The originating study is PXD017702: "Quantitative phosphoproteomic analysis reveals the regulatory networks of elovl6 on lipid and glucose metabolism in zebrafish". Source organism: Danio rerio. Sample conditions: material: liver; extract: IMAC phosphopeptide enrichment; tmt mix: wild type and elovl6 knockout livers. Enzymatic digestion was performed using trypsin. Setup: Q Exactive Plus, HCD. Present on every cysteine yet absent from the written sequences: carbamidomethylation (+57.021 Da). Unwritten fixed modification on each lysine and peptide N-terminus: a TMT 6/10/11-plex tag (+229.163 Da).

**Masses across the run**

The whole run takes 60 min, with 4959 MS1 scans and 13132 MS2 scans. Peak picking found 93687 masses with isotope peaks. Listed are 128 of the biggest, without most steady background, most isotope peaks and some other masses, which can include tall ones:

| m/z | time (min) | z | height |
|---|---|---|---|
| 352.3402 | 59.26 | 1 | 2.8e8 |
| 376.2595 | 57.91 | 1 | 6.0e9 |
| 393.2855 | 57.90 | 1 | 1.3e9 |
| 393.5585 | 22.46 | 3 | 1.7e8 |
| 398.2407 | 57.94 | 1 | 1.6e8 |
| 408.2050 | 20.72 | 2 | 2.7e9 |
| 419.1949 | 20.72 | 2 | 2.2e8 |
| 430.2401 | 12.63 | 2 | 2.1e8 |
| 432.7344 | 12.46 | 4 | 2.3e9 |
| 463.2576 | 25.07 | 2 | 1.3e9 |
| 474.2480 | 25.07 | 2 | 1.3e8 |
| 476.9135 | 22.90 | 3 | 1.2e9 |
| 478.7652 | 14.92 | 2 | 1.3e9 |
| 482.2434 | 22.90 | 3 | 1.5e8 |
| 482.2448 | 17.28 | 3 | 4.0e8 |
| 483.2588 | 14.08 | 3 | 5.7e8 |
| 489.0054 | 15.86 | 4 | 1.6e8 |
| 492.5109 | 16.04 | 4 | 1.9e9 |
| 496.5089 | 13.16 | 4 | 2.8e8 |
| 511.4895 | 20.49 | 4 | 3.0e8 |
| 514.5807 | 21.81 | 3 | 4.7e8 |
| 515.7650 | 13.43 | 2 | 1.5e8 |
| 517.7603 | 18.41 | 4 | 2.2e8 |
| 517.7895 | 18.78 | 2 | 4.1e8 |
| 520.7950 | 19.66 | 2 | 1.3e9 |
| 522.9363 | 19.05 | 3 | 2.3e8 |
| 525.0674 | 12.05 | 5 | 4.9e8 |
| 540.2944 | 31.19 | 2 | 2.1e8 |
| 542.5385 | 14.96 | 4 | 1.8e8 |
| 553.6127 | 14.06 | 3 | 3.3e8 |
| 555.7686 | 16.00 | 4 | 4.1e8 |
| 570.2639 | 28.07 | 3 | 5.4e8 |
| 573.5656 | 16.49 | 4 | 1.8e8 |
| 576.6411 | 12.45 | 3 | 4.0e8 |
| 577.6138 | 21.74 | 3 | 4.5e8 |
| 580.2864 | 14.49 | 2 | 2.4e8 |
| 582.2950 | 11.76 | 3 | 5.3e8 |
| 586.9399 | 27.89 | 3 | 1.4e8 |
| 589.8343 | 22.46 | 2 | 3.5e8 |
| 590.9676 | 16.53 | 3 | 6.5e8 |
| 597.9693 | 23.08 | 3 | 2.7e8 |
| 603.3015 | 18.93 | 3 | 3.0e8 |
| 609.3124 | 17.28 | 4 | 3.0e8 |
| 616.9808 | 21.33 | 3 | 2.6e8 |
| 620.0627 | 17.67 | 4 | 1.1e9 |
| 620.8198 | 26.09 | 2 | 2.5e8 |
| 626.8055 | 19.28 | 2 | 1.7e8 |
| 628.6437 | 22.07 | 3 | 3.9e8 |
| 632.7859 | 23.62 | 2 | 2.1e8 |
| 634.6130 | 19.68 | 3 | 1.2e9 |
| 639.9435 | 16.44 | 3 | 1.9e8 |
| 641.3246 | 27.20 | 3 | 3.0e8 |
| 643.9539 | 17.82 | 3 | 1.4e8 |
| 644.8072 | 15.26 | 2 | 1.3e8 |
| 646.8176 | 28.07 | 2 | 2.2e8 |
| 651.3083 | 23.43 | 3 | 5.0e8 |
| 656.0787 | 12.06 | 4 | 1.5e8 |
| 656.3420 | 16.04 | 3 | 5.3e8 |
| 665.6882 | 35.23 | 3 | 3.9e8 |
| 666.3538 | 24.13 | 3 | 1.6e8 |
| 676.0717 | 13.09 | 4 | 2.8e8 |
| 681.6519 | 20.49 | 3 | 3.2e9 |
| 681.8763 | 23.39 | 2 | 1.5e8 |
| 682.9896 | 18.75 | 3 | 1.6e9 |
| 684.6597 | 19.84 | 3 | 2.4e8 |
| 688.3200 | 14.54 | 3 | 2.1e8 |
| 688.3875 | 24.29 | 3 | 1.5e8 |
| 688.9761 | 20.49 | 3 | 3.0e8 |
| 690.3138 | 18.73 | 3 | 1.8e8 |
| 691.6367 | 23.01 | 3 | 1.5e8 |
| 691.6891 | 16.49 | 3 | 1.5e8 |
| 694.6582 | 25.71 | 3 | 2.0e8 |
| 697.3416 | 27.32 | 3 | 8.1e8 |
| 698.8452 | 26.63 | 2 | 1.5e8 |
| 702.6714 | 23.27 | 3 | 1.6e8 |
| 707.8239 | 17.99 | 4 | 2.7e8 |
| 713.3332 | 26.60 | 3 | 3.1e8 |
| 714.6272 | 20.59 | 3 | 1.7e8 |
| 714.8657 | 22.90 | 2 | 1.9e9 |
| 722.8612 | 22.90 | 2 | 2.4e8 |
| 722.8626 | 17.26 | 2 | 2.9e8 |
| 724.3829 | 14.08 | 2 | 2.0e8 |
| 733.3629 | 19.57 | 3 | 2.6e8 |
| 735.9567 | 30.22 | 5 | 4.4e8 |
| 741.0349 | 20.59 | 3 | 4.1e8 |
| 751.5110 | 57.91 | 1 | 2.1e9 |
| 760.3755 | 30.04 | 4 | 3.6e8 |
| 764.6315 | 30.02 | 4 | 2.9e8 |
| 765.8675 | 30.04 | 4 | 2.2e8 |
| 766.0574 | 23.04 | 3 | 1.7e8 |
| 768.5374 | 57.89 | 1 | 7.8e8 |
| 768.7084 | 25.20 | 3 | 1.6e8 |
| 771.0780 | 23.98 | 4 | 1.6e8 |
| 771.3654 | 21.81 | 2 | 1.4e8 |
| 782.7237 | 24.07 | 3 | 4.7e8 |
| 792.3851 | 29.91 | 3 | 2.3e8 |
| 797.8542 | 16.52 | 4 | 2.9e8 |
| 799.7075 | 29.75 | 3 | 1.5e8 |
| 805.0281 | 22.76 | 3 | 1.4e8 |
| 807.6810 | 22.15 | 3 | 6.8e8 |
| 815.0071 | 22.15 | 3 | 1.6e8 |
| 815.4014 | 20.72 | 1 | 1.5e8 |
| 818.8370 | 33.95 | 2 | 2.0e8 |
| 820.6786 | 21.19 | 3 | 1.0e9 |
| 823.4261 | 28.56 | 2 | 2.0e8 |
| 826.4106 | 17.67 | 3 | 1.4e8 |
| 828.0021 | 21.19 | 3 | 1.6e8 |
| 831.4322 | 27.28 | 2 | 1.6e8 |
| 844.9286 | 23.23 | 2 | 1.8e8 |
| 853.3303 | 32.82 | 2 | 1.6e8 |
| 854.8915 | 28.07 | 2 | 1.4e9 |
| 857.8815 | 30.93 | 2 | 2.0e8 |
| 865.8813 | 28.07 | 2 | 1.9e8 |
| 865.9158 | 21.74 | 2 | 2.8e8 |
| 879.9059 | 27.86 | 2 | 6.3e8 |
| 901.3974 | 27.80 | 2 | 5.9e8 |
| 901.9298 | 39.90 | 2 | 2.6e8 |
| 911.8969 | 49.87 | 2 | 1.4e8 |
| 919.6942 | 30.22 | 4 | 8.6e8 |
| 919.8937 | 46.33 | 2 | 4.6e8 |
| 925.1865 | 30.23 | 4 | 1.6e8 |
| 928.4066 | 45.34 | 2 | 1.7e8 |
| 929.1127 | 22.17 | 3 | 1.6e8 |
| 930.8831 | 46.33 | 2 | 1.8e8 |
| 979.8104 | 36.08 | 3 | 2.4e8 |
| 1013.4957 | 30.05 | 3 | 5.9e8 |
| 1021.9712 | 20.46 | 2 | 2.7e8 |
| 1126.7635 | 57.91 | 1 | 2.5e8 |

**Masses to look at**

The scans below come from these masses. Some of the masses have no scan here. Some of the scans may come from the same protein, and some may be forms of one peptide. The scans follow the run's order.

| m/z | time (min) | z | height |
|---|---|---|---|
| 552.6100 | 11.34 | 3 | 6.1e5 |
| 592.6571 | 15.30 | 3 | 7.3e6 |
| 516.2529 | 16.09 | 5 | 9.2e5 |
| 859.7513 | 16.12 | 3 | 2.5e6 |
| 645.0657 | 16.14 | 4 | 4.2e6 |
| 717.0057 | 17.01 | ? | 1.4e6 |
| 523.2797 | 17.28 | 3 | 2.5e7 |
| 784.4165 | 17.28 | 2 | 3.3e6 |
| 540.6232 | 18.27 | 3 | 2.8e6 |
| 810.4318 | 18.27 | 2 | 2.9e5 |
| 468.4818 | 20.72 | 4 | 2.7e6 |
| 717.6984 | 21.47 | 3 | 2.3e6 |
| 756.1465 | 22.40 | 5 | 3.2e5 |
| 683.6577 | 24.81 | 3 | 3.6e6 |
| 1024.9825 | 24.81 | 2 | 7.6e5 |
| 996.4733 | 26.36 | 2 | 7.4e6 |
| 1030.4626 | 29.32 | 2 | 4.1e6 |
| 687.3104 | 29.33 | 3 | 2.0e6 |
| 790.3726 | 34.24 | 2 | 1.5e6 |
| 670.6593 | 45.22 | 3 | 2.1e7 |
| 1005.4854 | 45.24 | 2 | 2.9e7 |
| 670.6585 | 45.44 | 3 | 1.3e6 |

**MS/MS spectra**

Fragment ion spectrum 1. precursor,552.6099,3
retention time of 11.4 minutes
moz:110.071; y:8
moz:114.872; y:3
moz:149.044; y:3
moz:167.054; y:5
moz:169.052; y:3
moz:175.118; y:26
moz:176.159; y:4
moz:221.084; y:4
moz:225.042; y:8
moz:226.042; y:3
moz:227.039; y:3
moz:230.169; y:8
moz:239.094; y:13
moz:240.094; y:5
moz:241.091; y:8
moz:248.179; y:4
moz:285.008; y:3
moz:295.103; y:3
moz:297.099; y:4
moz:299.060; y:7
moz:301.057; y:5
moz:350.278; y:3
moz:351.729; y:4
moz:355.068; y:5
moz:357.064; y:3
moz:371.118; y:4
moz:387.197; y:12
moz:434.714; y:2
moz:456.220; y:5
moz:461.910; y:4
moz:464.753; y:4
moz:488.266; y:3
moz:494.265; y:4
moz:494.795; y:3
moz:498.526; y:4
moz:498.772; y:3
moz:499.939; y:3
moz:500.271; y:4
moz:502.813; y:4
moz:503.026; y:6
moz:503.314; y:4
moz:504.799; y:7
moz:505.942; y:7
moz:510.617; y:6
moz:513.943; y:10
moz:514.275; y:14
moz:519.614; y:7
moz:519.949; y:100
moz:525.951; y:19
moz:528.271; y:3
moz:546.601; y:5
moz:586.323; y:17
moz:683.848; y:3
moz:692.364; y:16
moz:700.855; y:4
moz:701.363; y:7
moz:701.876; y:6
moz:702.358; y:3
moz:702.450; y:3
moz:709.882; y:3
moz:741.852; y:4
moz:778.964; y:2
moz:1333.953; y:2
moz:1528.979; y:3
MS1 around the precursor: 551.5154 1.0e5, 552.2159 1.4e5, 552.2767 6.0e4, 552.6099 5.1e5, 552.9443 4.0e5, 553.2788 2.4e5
Sequence: KDREDS(ph)PDR (high, 95%)
Protein: Clathrin interactor 1a (clint1a, Q6DRL7)
Peak labels: y1 at 175.118 | y3 at 387.197 | b2 at 702.450 | b2^2+ at 351.729 | b7^2+ at 683.848 | y4-H3PO4 at 456.220 | b6-H3PO4^2+ at 586.323 | b8-H3PO4^2+ at 692.364 | precursor-H3PO4^3+ at 519.949 | precursor-H2O^3+ at 546.601 | tag ion at 230.169

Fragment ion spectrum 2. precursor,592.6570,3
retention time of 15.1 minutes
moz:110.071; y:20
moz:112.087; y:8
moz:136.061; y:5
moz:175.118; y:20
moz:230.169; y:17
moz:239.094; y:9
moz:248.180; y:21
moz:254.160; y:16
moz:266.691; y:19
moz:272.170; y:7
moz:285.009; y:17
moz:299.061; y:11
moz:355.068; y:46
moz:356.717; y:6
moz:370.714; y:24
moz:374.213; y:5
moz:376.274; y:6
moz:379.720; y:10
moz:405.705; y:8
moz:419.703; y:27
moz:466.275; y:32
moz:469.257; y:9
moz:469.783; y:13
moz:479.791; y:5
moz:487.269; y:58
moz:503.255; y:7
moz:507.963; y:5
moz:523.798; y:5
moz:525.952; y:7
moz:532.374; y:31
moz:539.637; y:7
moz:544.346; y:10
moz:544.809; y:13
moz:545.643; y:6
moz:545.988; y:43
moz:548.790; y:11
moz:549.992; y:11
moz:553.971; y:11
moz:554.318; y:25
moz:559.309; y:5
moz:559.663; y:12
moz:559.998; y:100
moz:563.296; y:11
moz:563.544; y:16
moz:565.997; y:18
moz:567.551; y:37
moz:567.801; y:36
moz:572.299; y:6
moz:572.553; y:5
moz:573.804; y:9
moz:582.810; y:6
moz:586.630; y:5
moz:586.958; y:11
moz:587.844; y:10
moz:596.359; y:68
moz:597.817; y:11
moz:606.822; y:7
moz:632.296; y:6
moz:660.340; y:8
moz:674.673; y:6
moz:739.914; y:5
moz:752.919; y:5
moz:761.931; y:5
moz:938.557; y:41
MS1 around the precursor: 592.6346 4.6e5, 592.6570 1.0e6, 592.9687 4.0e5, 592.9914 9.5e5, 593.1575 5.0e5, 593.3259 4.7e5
Sequence: TSS(ph)PRPPPDKR (very low, 35%)
Protein: AF4/FMR2 family member 4 isoform X1 (aff4, A0AC58IBK7), if the peptide is right
Peak labels: y1 at 175.118 | y2 at 532.374 | y2^2+ at 266.691 | y6 at 938.557 | y6^2+ at 469.783 | y8^2+ at 596.359 | b5^2+ at 419.703 | y8-NH3^2+ at 587.844 | b3-H3PO4 at 487.269 | b5-H3PO4^2+ at 370.714 | b9-H3PO4^2+ at 573.804 | precursor-H3PO4^3+ at 559.998 | int PRPPPD at 660.340 | immonium R-NH3 at 112.087 | tag ion at 230.169

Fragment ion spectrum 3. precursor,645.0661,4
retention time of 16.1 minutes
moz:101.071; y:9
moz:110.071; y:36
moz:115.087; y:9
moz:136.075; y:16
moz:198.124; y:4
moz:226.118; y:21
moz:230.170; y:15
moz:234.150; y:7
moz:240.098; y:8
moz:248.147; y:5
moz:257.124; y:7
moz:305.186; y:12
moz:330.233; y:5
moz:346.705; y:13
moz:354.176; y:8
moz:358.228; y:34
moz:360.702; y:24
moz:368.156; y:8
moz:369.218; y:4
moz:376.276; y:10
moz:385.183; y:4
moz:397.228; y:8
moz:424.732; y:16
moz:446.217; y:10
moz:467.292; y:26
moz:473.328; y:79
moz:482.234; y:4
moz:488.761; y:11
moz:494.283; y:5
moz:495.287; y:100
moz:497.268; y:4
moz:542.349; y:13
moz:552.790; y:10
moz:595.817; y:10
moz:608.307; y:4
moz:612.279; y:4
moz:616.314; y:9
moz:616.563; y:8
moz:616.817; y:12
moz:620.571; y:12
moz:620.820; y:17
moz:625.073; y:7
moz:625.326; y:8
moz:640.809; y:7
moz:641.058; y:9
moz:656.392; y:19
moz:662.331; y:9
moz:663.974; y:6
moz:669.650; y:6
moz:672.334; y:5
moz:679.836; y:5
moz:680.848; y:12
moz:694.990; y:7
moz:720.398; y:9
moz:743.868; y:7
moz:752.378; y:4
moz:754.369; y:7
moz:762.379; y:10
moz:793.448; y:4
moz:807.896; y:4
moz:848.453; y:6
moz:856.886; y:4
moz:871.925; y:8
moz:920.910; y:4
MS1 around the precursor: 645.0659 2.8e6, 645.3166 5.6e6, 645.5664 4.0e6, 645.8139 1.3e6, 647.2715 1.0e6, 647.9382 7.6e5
Sequence: QHPQQQQQQYYHNS(ph)PK (very high, 99%)
Protein: Thyroid hormone receptor-associated protein 3 isoform X1 (thrap3a, A0A8M3AQV5)
Peak labels: y1 at 376.276 | y2 at 473.328 | y4 at 754.369 | y5^2+ at 446.217 | y14^3+ at 694.990 | b1 at 358.228 | b2 at 495.287 | b2^2+ at 248.147 | b4 at 720.398 | b4^2+ at 360.702 | b5 at 848.453 | b5^2+ at 424.732 | b6^2+ at 488.761 | b7^2+ at 552.790 | b8^2+ at 616.817 | b9^2+ at 680.848 | b10^2+ at 762.379 | y3-H3PO4 at 542.349 | y4-H3PO4 at 656.392 | y5-H3PO4 at 793.448 | y5-H3PO4^2+ at 397.228 | y10-H3PO4^2+ at 752.378 | y11-NH3^2+ at 856.886 | y12-NH3^2+ at 920.910 | b8-NH3^2+ at 608.307 | b9-NH3^2+ at 672.334 | a1 at 330.233 | a2 at 467.292 | precursor-H3PO4^4+ at 620.571 | precursor-NH3^4+ at 640.809 | int PQ-CO at 198.124 | int PQ at 226.118 | int QQ at 257.124 | int PQQ at 354.176 | int QQQ at 385.183 | int PQQQ at 482.234 | immonium Q at 101.071 | immonium H at 110.071 | immonium Y at 136.075 | tag ion at 230.170 | precursor-H3PO4^4+ 13C at 620.820 | precursor-NH3^4+ 13C at 641.058

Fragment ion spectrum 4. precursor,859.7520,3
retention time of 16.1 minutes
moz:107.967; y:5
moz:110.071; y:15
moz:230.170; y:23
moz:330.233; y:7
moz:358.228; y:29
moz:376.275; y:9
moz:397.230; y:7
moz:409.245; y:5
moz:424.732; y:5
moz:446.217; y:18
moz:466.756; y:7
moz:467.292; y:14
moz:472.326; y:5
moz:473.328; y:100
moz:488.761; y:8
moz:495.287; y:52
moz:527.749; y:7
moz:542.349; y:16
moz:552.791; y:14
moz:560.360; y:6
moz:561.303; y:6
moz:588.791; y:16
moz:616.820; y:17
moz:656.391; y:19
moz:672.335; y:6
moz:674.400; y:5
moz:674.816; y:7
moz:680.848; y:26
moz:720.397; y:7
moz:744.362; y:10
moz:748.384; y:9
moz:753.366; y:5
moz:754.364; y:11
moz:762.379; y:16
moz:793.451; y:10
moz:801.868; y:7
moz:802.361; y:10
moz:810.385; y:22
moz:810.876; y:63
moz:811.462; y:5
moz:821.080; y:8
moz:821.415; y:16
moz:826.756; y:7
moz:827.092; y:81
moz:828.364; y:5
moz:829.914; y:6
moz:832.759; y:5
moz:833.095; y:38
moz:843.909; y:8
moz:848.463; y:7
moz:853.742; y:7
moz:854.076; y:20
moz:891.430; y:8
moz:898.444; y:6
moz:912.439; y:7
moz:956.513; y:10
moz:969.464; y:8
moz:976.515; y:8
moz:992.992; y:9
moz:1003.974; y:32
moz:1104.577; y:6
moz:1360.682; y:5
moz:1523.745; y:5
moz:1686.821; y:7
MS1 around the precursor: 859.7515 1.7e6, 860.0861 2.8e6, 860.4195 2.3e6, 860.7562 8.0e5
The same neutral mass as scan 3, in a different charge state and at about the same time. Recurring here: that scan's b7^2+, b8^2+, b9^2+, b10^2+, y1, y2, y4 and y5^2+.
Sequence: QHPQQQQQQYYHNS(ph)PK (very high, 99%)
Protein: Thyroid hormone receptor-associated protein 3 isoform X1 (thrap3a, A0A8M3AQV5)
Peak labels: y1 at 376.275 | y2 at 473.328 | y4 at 754.364 | y5 at 891.430 | y5^2+ at 446.217 | y6^2+ at 527.749 | b1 at 358.228 | b2 at 495.287 | b4 at 720.397 | b5 at 848.463 | b5^2+ at 424.732 | b6 at 976.515 | b6^2+ at 488.761 | b7 at 1104.577 | b7^2+ at 552.791 | b8^2+ at 616.820 | b9 at 1360.682 | b9^2+ at 680.848 | b10 at 1523.745 | b10^2+ at 762.379 | b11 at 1686.821 | b11^2+ at 843.909 | b12^2+ at 912.439 | b13^2+ at 969.464 | y3-H3PO4 at 542.349 | y4-H3PO4 at 656.391 | y5-H3PO4 at 793.451 | y5-H3PO4^2+ at 397.230 | y6-H3PO4 at 956.513 | y14-H3PO4^2+ at 992.992 | b9-NH3^2+ at 672.335 | b14-H3PO4^2+ at 1003.974 | a1 at 330.233 | a2 at 467.292 | precursor-H3PO4^3+ at 827.092 | precursor-H2O^3+ at 853.742 | precursor-NH3^3+ at 854.076 | immonium H at 110.071 | tag ion at 230.170

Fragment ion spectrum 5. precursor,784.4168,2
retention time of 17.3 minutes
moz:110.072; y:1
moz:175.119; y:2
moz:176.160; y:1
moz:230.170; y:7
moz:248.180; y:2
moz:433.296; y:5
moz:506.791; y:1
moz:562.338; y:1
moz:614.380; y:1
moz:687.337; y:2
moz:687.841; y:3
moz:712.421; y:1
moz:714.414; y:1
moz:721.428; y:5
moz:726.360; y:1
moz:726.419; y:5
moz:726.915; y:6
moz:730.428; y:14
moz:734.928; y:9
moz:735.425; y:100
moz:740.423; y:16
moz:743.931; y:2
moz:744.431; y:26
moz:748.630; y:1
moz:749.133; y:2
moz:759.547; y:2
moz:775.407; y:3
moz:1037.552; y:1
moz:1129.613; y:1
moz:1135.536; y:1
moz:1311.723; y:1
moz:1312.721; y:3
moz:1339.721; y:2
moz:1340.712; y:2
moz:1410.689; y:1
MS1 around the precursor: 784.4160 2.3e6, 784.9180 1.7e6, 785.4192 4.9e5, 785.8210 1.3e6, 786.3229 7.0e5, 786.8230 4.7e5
Sequence: VERGS(ph)PAEGK (very high, 99%)
Protein: AF4/FMR2 family member 4 isoform X1 (aff4, A0AC58IBK7)
Peak labels: y2 at 433.296 | y3 at 562.338 | y5 at 730.428 | b3 at 614.380 | b8 at 1135.536 | y5-H2O at 712.421 | y8-H3PO4^2+ at 506.791 | b5-H3PO4 at 740.423 | b8-H3PO4 at 1037.552 | precursor-H3PO4^2+ at 735.425 | precursor-H2O^2+ at 775.407 | tag ion at 230.170

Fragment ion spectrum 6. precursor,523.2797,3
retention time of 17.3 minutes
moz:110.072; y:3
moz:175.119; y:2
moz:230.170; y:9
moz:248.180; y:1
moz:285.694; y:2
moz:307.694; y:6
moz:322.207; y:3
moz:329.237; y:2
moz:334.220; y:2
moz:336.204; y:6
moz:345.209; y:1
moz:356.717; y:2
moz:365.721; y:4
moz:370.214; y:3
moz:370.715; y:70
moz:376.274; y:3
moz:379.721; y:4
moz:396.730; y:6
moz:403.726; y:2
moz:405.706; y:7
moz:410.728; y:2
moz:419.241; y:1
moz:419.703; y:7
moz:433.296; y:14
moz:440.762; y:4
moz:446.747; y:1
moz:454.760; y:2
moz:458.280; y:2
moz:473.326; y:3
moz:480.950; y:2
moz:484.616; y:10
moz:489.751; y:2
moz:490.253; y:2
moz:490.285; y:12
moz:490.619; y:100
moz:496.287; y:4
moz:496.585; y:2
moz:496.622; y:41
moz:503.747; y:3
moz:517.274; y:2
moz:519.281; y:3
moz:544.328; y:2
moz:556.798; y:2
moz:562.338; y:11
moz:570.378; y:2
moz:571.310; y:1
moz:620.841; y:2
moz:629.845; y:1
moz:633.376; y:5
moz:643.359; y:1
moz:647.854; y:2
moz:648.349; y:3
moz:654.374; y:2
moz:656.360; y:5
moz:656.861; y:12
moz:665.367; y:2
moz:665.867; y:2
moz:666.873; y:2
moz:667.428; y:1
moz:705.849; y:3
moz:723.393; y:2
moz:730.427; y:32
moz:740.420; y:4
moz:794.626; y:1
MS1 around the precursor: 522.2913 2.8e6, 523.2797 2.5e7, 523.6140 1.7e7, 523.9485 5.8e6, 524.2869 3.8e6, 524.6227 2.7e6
Same neutral mass as scan 5, at another charge and at about the same time. Shared peaks include scan 5's y2, y3 and y5.
Sequence: VERGS(ph)PAEGK (very high, 99%)
Protein: AF4/FMR2 family member 4 isoform X1 (aff4, A0AC58IBK7)
Peak labels: y1 at 376.274 | y2 at 433.296 | y3 at 562.338 | y4 at 633.376 | y5 at 730.427 | y5^2+ at 365.721 | b1 at 329.237 | b2 at 458.280 | b3^2+ at 307.694 | b4^2+ at 336.204 | b5^2+ at 419.703 | b7^2+ at 503.747 | y3-H2O at 544.328 | y9-H3PO4^2+ at 571.310 | b4-NH3 at 654.374 | b5-H3PO4 at 740.420 | b5-H3PO4^2+ at 370.715 | b6-H3PO4^2+ at 419.241 | b7-H3PO4^2+ at 454.760 | b8-H3PO4^2+ at 519.281 | precursor-H3PO4^3+ at 490.619 | precursor-H2O^3+ at 517.274 | tag ion at 230.170

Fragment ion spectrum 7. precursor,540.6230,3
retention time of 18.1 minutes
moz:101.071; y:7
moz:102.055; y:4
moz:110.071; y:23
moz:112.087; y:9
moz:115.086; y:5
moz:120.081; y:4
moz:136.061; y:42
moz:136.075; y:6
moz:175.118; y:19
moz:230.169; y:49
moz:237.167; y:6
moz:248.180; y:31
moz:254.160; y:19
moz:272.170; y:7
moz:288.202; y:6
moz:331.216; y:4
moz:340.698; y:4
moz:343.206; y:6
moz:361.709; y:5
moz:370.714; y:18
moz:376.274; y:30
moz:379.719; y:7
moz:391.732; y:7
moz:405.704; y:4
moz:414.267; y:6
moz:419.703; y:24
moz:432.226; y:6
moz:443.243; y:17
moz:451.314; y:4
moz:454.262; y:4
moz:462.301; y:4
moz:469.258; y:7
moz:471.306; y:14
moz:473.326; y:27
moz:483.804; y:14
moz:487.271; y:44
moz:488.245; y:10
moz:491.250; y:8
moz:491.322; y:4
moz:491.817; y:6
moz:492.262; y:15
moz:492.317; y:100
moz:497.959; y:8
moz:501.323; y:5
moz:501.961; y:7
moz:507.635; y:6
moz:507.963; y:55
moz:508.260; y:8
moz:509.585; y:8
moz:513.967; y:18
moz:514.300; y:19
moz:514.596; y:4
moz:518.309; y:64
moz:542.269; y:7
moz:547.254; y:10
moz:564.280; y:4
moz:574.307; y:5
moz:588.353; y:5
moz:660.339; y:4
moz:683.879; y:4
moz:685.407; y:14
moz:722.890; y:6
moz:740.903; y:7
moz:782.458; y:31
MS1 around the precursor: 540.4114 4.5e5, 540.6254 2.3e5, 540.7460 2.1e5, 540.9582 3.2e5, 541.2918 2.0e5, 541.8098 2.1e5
Sequence: TSS(ph)PRPPPDK (high, 95%)
Protein: AF4/FMR2 family member 4 isoform X1 (aff4, A0AC58IBK7)
Peak labels: y1 at 376.274 | y3 at 588.353 | y4 at 685.407 | y4^2+ at 343.206 | y5 at 782.458 | y5^2+ at 391.732 | y7^2+ at 518.309 | b1 at 331.216 | b5^2+ at 419.703 | b3-H3PO4 at 487.271 | b5-H3PO4^2+ at 370.714 | precursor-H3PO4^3+ at 507.963 | int PRPPPD at 660.339 | immonium R-NH3 at 112.087 | tag ion at 230.169

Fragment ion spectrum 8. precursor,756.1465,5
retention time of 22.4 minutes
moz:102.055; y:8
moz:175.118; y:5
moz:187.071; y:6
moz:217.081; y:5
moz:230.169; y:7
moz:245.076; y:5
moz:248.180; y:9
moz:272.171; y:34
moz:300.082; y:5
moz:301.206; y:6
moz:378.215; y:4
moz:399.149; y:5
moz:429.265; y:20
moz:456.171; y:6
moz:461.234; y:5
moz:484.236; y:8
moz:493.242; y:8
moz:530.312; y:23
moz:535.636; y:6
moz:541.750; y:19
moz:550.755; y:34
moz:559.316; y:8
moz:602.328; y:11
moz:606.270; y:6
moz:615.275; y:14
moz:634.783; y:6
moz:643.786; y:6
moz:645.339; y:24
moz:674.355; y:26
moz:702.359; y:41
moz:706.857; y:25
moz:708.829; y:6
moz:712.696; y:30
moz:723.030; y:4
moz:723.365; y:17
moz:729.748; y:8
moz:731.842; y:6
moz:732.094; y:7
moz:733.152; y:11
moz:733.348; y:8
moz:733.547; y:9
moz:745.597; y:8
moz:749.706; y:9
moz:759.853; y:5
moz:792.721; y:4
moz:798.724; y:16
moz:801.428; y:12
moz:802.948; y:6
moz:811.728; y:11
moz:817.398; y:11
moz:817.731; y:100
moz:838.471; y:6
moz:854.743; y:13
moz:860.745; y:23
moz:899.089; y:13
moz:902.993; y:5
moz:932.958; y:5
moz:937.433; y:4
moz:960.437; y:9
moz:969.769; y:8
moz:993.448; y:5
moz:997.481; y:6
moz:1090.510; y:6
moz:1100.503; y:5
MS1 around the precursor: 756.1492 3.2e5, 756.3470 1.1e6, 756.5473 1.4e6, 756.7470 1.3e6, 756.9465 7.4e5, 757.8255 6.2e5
Sequence: AQTNGVS(ph)DDEGEEDSEEAGSSKKEEEPR (low, 55%); AQTNGVSDDEGEEDS(ph)EEAGSSKKEEEPR (very low, 30%)
Protein: Ubiquitin carboxyl-terminal hydrolase (usp11, F1QPF4)
Peak labels for the first candidate: y1 at 175.118 | y2 at 272.171 | y10^2+ at 802.948 | y10^3+ at 535.636 | y11^2+ at 838.471 | y11^3+ at 559.316 | y12^2+ at 902.993 | y12^3+ at 602.328 | y13^3+ at 645.339 | y14^3+ at 674.355 | y15^3+ at 712.696 | y17^3+ at 798.724 | y18^3+ at 817.731 | y19^3+ at 860.745 | y20^3+ at 899.089 | y21^3+ at 937.433 | b1 at 301.206 | b2 at 429.265 | b3 at 530.312 | int EG at 187.071 | int SE at 217.081 | int DE at 245.076 | immonium E at 102.055 | tag ion at 230.169

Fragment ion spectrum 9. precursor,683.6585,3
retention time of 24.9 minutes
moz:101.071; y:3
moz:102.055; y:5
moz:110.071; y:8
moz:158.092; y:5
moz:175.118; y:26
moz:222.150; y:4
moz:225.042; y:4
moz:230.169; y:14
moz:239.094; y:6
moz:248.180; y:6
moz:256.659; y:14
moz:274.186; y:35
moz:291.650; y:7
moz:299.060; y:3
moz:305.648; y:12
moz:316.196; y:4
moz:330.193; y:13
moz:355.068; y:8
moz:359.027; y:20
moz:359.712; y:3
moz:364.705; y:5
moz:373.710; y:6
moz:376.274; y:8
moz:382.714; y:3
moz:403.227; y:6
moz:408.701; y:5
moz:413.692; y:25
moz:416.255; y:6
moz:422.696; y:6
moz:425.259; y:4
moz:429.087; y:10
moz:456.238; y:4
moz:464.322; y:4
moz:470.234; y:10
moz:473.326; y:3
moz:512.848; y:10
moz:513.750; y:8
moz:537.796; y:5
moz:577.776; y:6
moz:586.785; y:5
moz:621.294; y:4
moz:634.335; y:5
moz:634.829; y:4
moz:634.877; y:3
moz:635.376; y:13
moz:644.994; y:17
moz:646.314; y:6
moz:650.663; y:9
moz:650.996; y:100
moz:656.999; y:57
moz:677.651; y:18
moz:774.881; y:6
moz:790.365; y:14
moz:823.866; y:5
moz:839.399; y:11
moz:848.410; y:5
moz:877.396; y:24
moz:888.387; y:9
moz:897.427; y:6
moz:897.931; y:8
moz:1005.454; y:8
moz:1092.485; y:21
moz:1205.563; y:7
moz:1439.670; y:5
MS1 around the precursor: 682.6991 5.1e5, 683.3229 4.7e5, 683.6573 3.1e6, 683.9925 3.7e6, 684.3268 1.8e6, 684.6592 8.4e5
Sequence: GRS(ph)FSLSQSGSNEEVR (very high, 99%)
Protein: Huntingtin (htt, A0A8M3AU50)
Peak labels: y1 at 175.118 | y2 at 274.186 | y3 at 403.227 | y5 at 646.314 | y7 at 790.365 | y8 at 877.396 | y9 at 1005.454 | y10 at 1092.485 | y11 at 1205.563 | y13 at 1439.670 | b2^2+ at 222.150 | b3^2+ at 305.648 | b5^2+ at 422.696 | b8^2+ at 586.785 | b13^2+ at 823.866 | b14^2+ at 888.387 | y1-NH3 at 158.092 | b3-H3PO4^2+ at 256.659 | b4-H3PO4^2+ at 330.193 | b5-H3PO4^2+ at 373.710 | b5-H2O^2+ at 413.692 | b6-H2O^2+ at 470.234 | b7-H2O^2+ at 513.750 | b8-H3PO4^2+ at 537.796 | b8-H2O^2+ at 577.776 | b9-H2O^2+ at 621.294 | b13-H3PO4^2+ at 774.881 | b14-H3PO4^2+ at 839.399 | precursor-H3PO4^3+ at 650.996 | precursor-H2O^3+ at 677.651 | immonium Q at 101.071 | immonium E at 102.055 | tag ion at 230.169

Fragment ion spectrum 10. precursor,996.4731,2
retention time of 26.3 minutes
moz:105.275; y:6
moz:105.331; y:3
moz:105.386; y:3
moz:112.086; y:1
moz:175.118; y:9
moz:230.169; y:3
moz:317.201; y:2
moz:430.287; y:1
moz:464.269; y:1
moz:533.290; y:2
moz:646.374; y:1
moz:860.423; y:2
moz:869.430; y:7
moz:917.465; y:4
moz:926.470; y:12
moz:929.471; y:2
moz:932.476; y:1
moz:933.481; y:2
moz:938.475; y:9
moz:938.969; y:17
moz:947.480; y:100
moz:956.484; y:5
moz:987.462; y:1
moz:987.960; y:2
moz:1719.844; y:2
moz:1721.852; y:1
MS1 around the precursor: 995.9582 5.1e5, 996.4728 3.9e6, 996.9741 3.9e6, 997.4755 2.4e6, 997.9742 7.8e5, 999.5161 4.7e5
Sequence: SFS(ph)LSQSGSNEEVRR (low, 60%); SFSLS(ph)QSGSNEEVRR (very low, 10%); SFSLSQSGS(ph)NEEVRR (very low, 10%); SFSLSQS(ph)GSNEEVRR (very low, 5%)
Protein: Huntingtin (htt, A0A8M3AU50)
Peak labels for the first candidate: y1 at 175.118 | y3 at 430.287 | b1 at 317.201 | b2 at 464.269 | b3-H3PO4 at 533.290 | b4-H3PO4 at 646.374 | b14-H3PO4 at 1719.844 | b14-H3PO4^2+ at 860.423 | precursor-H3PO4^2+ at 947.480 | precursor-H2O^2+ at 987.462 | precursor-NH3^2+ at 987.960 | immonium R-NH3 at 112.086 | tag ion at 230.169

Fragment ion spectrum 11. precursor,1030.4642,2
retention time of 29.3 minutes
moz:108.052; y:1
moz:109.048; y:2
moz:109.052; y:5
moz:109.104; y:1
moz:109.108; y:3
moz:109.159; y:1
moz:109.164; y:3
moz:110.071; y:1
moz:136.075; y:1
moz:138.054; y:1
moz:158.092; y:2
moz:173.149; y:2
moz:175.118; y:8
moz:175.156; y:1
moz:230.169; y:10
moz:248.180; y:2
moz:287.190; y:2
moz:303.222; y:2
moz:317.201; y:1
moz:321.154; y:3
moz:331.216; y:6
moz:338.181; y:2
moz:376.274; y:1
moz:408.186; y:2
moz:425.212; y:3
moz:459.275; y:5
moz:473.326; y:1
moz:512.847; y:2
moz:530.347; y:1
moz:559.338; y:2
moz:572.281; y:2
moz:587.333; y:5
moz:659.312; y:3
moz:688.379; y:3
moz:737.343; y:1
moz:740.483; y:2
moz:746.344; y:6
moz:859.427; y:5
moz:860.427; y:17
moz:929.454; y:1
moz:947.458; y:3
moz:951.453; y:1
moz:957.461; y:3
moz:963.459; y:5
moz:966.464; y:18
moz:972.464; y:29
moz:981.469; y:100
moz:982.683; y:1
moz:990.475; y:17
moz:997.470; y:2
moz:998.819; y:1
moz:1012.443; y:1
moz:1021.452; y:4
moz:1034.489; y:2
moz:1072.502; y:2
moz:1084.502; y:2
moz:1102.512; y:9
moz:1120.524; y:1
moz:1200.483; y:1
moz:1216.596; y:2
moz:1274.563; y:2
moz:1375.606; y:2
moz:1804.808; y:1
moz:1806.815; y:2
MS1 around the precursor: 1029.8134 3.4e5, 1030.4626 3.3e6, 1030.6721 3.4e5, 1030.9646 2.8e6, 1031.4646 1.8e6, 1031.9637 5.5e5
Sequence: TQQTGDSSS(ph)ISSFSYR (high, 95%)
Protein: GRIP1-associated protein 1 (gripap1, B0UYE9)
Peak labels: y1 at 175.118 | y2 at 338.181 | y3 at 425.212 | y4 at 572.281 | y5 at 659.312 | y6 at 746.344 | y7 at 859.427 | y10 at 1200.483 | b1 at 331.216 | b2 at 459.275 | b3 at 587.333 | b4 at 688.379 | b6 at 860.427 | b7 at 947.458 | b8 at 1034.489 | y1-NH3 at 158.092 | y2-NH3 at 321.154 | y3-NH3 at 408.186 | y10-H3PO4 at 1102.512 | y12-H3PO4 at 1274.563 | y13-H3PO4 at 1375.606 | b7-H2O at 929.454 | b10-H3PO4 at 1216.596 | a1 at 303.222 | a3 at 559.338 | precursor-H3PO4^2+ at 981.469 | precursor-H2O^2+ at 1021.452 | immonium Y at 136.075 | tag ion at 230.169

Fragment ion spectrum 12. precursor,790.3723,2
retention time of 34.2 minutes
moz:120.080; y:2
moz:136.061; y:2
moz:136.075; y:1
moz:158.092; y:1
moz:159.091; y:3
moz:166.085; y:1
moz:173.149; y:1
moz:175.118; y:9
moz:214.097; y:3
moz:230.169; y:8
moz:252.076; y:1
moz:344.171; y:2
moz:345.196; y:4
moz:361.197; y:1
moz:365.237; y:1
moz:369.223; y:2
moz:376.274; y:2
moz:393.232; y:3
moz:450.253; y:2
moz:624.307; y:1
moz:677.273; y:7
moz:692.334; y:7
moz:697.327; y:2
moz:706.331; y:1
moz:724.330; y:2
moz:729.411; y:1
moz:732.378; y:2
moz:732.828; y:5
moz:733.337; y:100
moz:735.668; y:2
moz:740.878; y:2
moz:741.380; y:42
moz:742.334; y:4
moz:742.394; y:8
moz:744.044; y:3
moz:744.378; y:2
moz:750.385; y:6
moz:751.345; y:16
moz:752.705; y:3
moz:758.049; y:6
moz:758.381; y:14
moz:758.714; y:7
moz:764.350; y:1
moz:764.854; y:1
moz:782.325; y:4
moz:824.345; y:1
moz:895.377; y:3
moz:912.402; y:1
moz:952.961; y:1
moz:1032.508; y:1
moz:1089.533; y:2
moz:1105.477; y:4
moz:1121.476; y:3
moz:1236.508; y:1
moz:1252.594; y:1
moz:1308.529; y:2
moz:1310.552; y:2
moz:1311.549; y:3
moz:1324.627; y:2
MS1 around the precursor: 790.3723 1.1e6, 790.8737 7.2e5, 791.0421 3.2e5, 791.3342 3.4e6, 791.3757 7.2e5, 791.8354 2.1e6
Sequence: YGPLS(ph)EQSSFR (moderate, 75%)
Protein: WD repeat-containing protein 13 (wdr13, Q502L6), if the peptide is right
Peak labels: y1 at 175.118 | y5 at 624.307 | b1 at 393.232 | b2 at 450.253 | y1-NH3 at 158.092 | y9-H3PO4 at 1032.508 | y10-H3PO4 at 1089.533 | b5-H3PO4 at 729.411 | a1 at 365.237 | precursor-H3PO4^2+ at 741.380 | immonium F at 120.080 | immonium Y at 136.075 | tag ion at 230.169

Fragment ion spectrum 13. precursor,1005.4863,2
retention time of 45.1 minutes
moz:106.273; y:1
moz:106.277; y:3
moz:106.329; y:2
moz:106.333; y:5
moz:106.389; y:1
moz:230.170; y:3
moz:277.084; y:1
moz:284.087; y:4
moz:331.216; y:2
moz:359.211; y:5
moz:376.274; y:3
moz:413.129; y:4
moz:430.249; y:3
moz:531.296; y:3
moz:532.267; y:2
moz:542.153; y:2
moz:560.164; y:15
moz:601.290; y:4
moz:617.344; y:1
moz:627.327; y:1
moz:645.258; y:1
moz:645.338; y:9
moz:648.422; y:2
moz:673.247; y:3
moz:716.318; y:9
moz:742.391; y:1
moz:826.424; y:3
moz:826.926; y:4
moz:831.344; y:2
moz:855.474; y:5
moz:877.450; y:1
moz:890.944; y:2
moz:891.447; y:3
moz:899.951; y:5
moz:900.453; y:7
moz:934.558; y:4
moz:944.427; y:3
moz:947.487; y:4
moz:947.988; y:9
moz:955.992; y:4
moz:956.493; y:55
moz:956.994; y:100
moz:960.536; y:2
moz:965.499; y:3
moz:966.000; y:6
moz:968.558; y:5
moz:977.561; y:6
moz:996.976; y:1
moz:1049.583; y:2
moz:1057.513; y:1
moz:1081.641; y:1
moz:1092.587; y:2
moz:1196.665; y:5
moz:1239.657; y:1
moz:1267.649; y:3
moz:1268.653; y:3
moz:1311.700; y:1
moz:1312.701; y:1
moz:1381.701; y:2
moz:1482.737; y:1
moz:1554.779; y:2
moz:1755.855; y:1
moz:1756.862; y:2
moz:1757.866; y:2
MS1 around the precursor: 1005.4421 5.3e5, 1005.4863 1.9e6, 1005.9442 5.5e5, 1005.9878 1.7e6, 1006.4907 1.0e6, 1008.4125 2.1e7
Sequence: EATNPLILDDS(ph)RDEL (very high, 99%)
Protein: Protein disulfide-isomerase (pdia7, Q6NXB9)
Peak labels: y4 at 532.267 | b1 at 359.211 | b2 at 430.249 | b3 at 531.296 | b4 at 645.338 | b5 at 742.391 | b6 at 855.474 | b7 at 968.558 | b8 at 1081.641 | b9 at 1196.665 | b10 at 1311.700 | y5-H3PO4 at 601.290 | y6-H3PO4 at 716.318 | y7-H3PO4 at 831.344 | y8-H3PO4 at 944.427 | y9-H3PO4 at 1057.513 | y11-H3PO4 at 1267.649 | y12-H3PO4 at 1381.701 | y13-H3PO4 at 1482.737 | b4-H2O at 627.327 | b13-H3PO4^2+ at 826.424 | b14-H3PO4^2+ at 890.944 | a1 at 331.216 | a4 at 617.344 | precursor-H3PO4^2+ at 956.493 | precursor-NH3^2+ at 996.976 | tag ion at 230.170 | b13-H3PO4^2+ 13C at 826.926 | b14-H3PO4^2+ 13C at 891.447 | precursor-H3PO4^2+ 13C at 956.994 | y11-H3PO4 13C at 1268.653 | b10 13C at 1312.701

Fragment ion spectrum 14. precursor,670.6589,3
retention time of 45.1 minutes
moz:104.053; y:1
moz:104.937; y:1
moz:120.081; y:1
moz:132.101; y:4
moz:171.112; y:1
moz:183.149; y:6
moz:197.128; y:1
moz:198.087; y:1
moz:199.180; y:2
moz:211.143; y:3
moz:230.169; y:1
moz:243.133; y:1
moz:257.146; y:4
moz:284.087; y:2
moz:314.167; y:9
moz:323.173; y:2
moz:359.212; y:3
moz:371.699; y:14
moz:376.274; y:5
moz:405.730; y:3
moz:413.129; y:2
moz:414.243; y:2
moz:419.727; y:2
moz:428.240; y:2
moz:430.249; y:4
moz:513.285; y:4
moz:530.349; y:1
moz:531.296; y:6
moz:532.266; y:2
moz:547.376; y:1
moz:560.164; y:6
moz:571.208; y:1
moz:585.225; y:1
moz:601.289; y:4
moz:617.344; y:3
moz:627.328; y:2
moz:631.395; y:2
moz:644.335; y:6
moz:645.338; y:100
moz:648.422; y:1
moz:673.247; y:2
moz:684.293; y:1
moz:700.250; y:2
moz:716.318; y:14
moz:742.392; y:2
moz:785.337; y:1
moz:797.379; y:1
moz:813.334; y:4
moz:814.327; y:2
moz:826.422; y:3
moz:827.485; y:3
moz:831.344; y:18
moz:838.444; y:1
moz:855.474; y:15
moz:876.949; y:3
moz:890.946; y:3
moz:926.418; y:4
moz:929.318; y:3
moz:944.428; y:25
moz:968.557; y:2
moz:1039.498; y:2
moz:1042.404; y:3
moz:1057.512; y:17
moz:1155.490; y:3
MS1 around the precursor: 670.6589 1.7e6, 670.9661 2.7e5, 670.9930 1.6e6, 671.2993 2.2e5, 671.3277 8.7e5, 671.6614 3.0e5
Same neutral mass as scan 13, in a different charge state and at about the same time. Recurring here: scan 13's b1, b2, b3, b4, b5, b6, b7 and y4.
Sequence: EATNPLILDDS(ph)RDEL (very high, 99%)
Protein: Protein disulfide-isomerase (pdia7, Q6NXB9)
Peak labels: y1 at 132.101 | y4 at 532.266 | y7 at 929.318 | y8 at 1042.404 | y9 at 1155.490 | b1 at 359.212 | b2 at 430.249 | b3 at 531.296 | b4 at 645.338 | b5 at 742.392 | b6 at 855.474 | b7 at 968.557 | y2-H2O at 243.133 | y5-H3PO4 at 601.289 | y6-H3PO4 at 716.318 | y7-H3PO4 at 831.344 | y8-H3PO4 at 944.428 | y9-H3PO4 at 1057.512 | b3-H2O at 513.285 | b4-H2O at 627.328 | b6-NH3 at 838.444 | b13-H3PO4^2+ at 826.422 | b14-H3PO4^2+ at 890.946 | a4 at 617.344 | a6 at 827.485 | int PL-CO at 183.149 | int PL at 211.143 | tag ion at 230.169

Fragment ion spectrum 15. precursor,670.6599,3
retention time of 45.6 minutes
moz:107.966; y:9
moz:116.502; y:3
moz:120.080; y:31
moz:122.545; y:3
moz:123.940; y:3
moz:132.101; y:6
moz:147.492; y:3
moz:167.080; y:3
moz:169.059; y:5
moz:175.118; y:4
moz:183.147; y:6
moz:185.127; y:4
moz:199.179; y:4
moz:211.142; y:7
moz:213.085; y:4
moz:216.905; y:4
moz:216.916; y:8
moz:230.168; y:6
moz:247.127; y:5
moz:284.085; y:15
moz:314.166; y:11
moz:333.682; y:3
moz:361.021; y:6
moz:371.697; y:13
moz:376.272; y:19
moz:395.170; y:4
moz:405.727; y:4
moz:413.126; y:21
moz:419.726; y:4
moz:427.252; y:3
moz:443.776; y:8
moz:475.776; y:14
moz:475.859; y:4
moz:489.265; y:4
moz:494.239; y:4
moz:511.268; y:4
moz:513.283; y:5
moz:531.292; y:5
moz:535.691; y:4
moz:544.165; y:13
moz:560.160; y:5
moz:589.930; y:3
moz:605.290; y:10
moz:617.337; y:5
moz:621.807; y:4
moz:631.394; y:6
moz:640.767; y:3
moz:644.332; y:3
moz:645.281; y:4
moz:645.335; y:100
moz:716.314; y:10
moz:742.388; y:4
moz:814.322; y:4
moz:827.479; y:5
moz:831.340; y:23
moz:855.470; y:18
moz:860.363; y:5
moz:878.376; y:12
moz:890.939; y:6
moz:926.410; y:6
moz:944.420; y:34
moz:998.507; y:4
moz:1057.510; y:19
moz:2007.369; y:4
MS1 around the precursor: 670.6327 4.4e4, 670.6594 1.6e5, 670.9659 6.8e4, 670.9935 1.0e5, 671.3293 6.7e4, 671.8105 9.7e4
The same neutral mass as scan 13, at another charge. The peaks in common include that scan's b3, b4, b5 and b6.
Sequence: EATNPLILDDS(ph)RDEL (very high, 99%)
Protein: Protein disulfide-isomerase (pdia7, Q6NXB9)
Peak labels: y1 at 132.101 | b3 at 531.292 | b4 at 645.335 | b5 at 742.388 | b6 at 855.470 | y6-H3PO4 at 716.314 | y7-H3PO4 at 831.340 | y8-H3PO4 at 944.420 | y9-H3PO4 at 1057.510 | b3-H2O at 513.283 | b14-H3PO4^2+ at 890.939 | a4 at 617.337 | a6 at 827.479 | tag ion at 230.168

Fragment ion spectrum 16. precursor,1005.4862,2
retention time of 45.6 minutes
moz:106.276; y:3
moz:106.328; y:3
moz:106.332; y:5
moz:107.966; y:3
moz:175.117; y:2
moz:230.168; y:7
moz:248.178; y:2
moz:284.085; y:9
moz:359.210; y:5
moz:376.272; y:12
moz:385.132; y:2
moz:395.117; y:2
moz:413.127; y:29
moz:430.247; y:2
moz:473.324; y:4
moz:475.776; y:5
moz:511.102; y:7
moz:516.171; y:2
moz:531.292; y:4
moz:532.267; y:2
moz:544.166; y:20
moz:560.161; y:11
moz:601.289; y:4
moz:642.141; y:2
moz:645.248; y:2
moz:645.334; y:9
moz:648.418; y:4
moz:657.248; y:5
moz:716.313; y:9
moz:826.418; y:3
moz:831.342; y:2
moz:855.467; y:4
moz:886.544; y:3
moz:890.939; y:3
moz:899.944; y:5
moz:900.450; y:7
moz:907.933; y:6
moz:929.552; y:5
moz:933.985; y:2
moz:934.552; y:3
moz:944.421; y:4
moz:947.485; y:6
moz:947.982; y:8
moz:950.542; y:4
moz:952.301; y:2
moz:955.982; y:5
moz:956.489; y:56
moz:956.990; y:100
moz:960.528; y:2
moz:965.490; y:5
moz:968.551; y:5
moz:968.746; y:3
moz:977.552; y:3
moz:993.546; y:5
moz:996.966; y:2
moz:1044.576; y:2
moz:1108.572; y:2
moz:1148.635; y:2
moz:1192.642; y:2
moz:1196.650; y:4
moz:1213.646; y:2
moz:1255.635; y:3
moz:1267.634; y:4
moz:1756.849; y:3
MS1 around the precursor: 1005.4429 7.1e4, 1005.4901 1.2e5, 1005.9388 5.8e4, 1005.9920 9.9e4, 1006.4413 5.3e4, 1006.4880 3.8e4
Same neutral mass as scan 15, at another charge and at about the same time. Shared peaks include that scan's b3, b4 and b6.
Sequence: EATNPLILDDS(ph)RDEL (very high, 99%)
Protein: Protein disulfide-isomerase (pdia7, Q6NXB9)
Peak labels: y4 at 532.267 | b1 at 359.210 | b2 at 430.247 | b3 at 531.292 | b4 at 645.334 | b6 at 855.467 | b7 at 968.551 | b9 at 1196.650 | y5-H3PO4 at 601.289 | y6-H3PO4 at 716.313 | y7-H3PO4 at 831.342 | y8-H3PO4 at 944.421 | y11-H3PO4 at 1267.634 | b7-H2O at 950.542 | b13-H3PO4^2+ at 826.418 | b14-H3PO4^2+ at 890.939 | precursor-H3PO4^2+ at 956.489 | precursor-NH3^2+ at 996.966 | tag ion at 230.168 | precursor-H3PO4^2+ 13C at 956.990

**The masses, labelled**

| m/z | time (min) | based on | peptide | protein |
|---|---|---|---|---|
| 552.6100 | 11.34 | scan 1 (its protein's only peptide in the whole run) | KDREDS(ph)PDR | clint1a (rests on one peptide) |
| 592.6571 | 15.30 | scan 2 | TSS(ph)PRPPPDKR (only a guess) | aff4, if the peptide is right |
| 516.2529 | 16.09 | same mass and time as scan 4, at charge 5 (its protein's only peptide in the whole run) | QHPQQQQQQYYHNS(ph)PK | thrap3a (rests on one peptide) |
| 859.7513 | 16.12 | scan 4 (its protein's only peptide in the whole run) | QHPQQQQQQYYHNS(ph)PK | thrap3a (rests on one peptide) |
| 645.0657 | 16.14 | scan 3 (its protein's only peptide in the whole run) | QHPQQQQQQYYHNS(ph)PK | thrap3a (rests on one peptide) |
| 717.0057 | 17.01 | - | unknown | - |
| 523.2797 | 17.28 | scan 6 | VERGS(ph)PAEGK | aff4 |
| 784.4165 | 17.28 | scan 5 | VERGS(ph)PAEGK | aff4 |
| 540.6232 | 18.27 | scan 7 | TSS(ph)PRPPPDK | aff4 |
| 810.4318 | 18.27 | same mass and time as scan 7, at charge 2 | TSS(ph)PRPPPDK | aff4 |
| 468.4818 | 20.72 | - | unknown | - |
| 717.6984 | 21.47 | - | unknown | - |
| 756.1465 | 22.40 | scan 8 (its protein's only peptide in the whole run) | AQTNGVS(ph)DDEGEEDSEEAGSSKKEEEPR (site uncertain) | usp11 (rests on one peptide) |
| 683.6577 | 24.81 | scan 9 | GRS(ph)FSLSQSGSNEEVR | htt |
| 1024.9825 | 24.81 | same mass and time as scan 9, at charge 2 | GRS(ph)FSLSQSGSNEEVR | htt |
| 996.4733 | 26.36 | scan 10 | SFS(ph)LSQSGSNEEVRR (site uncertain) | htt |
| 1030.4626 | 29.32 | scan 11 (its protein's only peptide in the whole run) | TQQTGDSSS(ph)ISSFSYR | gripap1 (rests on one peptide) |
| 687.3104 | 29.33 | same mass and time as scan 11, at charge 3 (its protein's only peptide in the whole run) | TQQTGDSSS(ph)ISSFSYR | gripap1 (rests on one peptide) |
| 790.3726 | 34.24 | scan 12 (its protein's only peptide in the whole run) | YGPLS(ph)EQSSFR (uncertain) | wdr13, if the peptide is right (rests on one peptide) |
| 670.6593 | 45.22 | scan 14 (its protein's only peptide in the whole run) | EATNPLILDDS(ph)RDEL | pdia7 (rests on one peptide) |
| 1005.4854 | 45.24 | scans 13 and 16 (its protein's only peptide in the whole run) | EATNPLILDDS(ph)RDEL | pdia7 (rests on one peptide) |
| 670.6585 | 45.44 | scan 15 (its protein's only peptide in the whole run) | EATNPLILDDS(ph)RDEL | pdia7 (rests on one peptide) |

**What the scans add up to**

- Scans 5, 6 and 7: 2 peptides of AF4/FMR2 family member 4 isoform X1 (aff4, A0AC58IBK7). These scans cover residues 588-597 and 679-688 of its 1085 residues. Scan 2 may belong here too.
- Scans 9 and 10: 2 peptides of Huntingtin (htt, A0A8M3AU50). These scans cover residues 1067-1083 of its 3169 residues.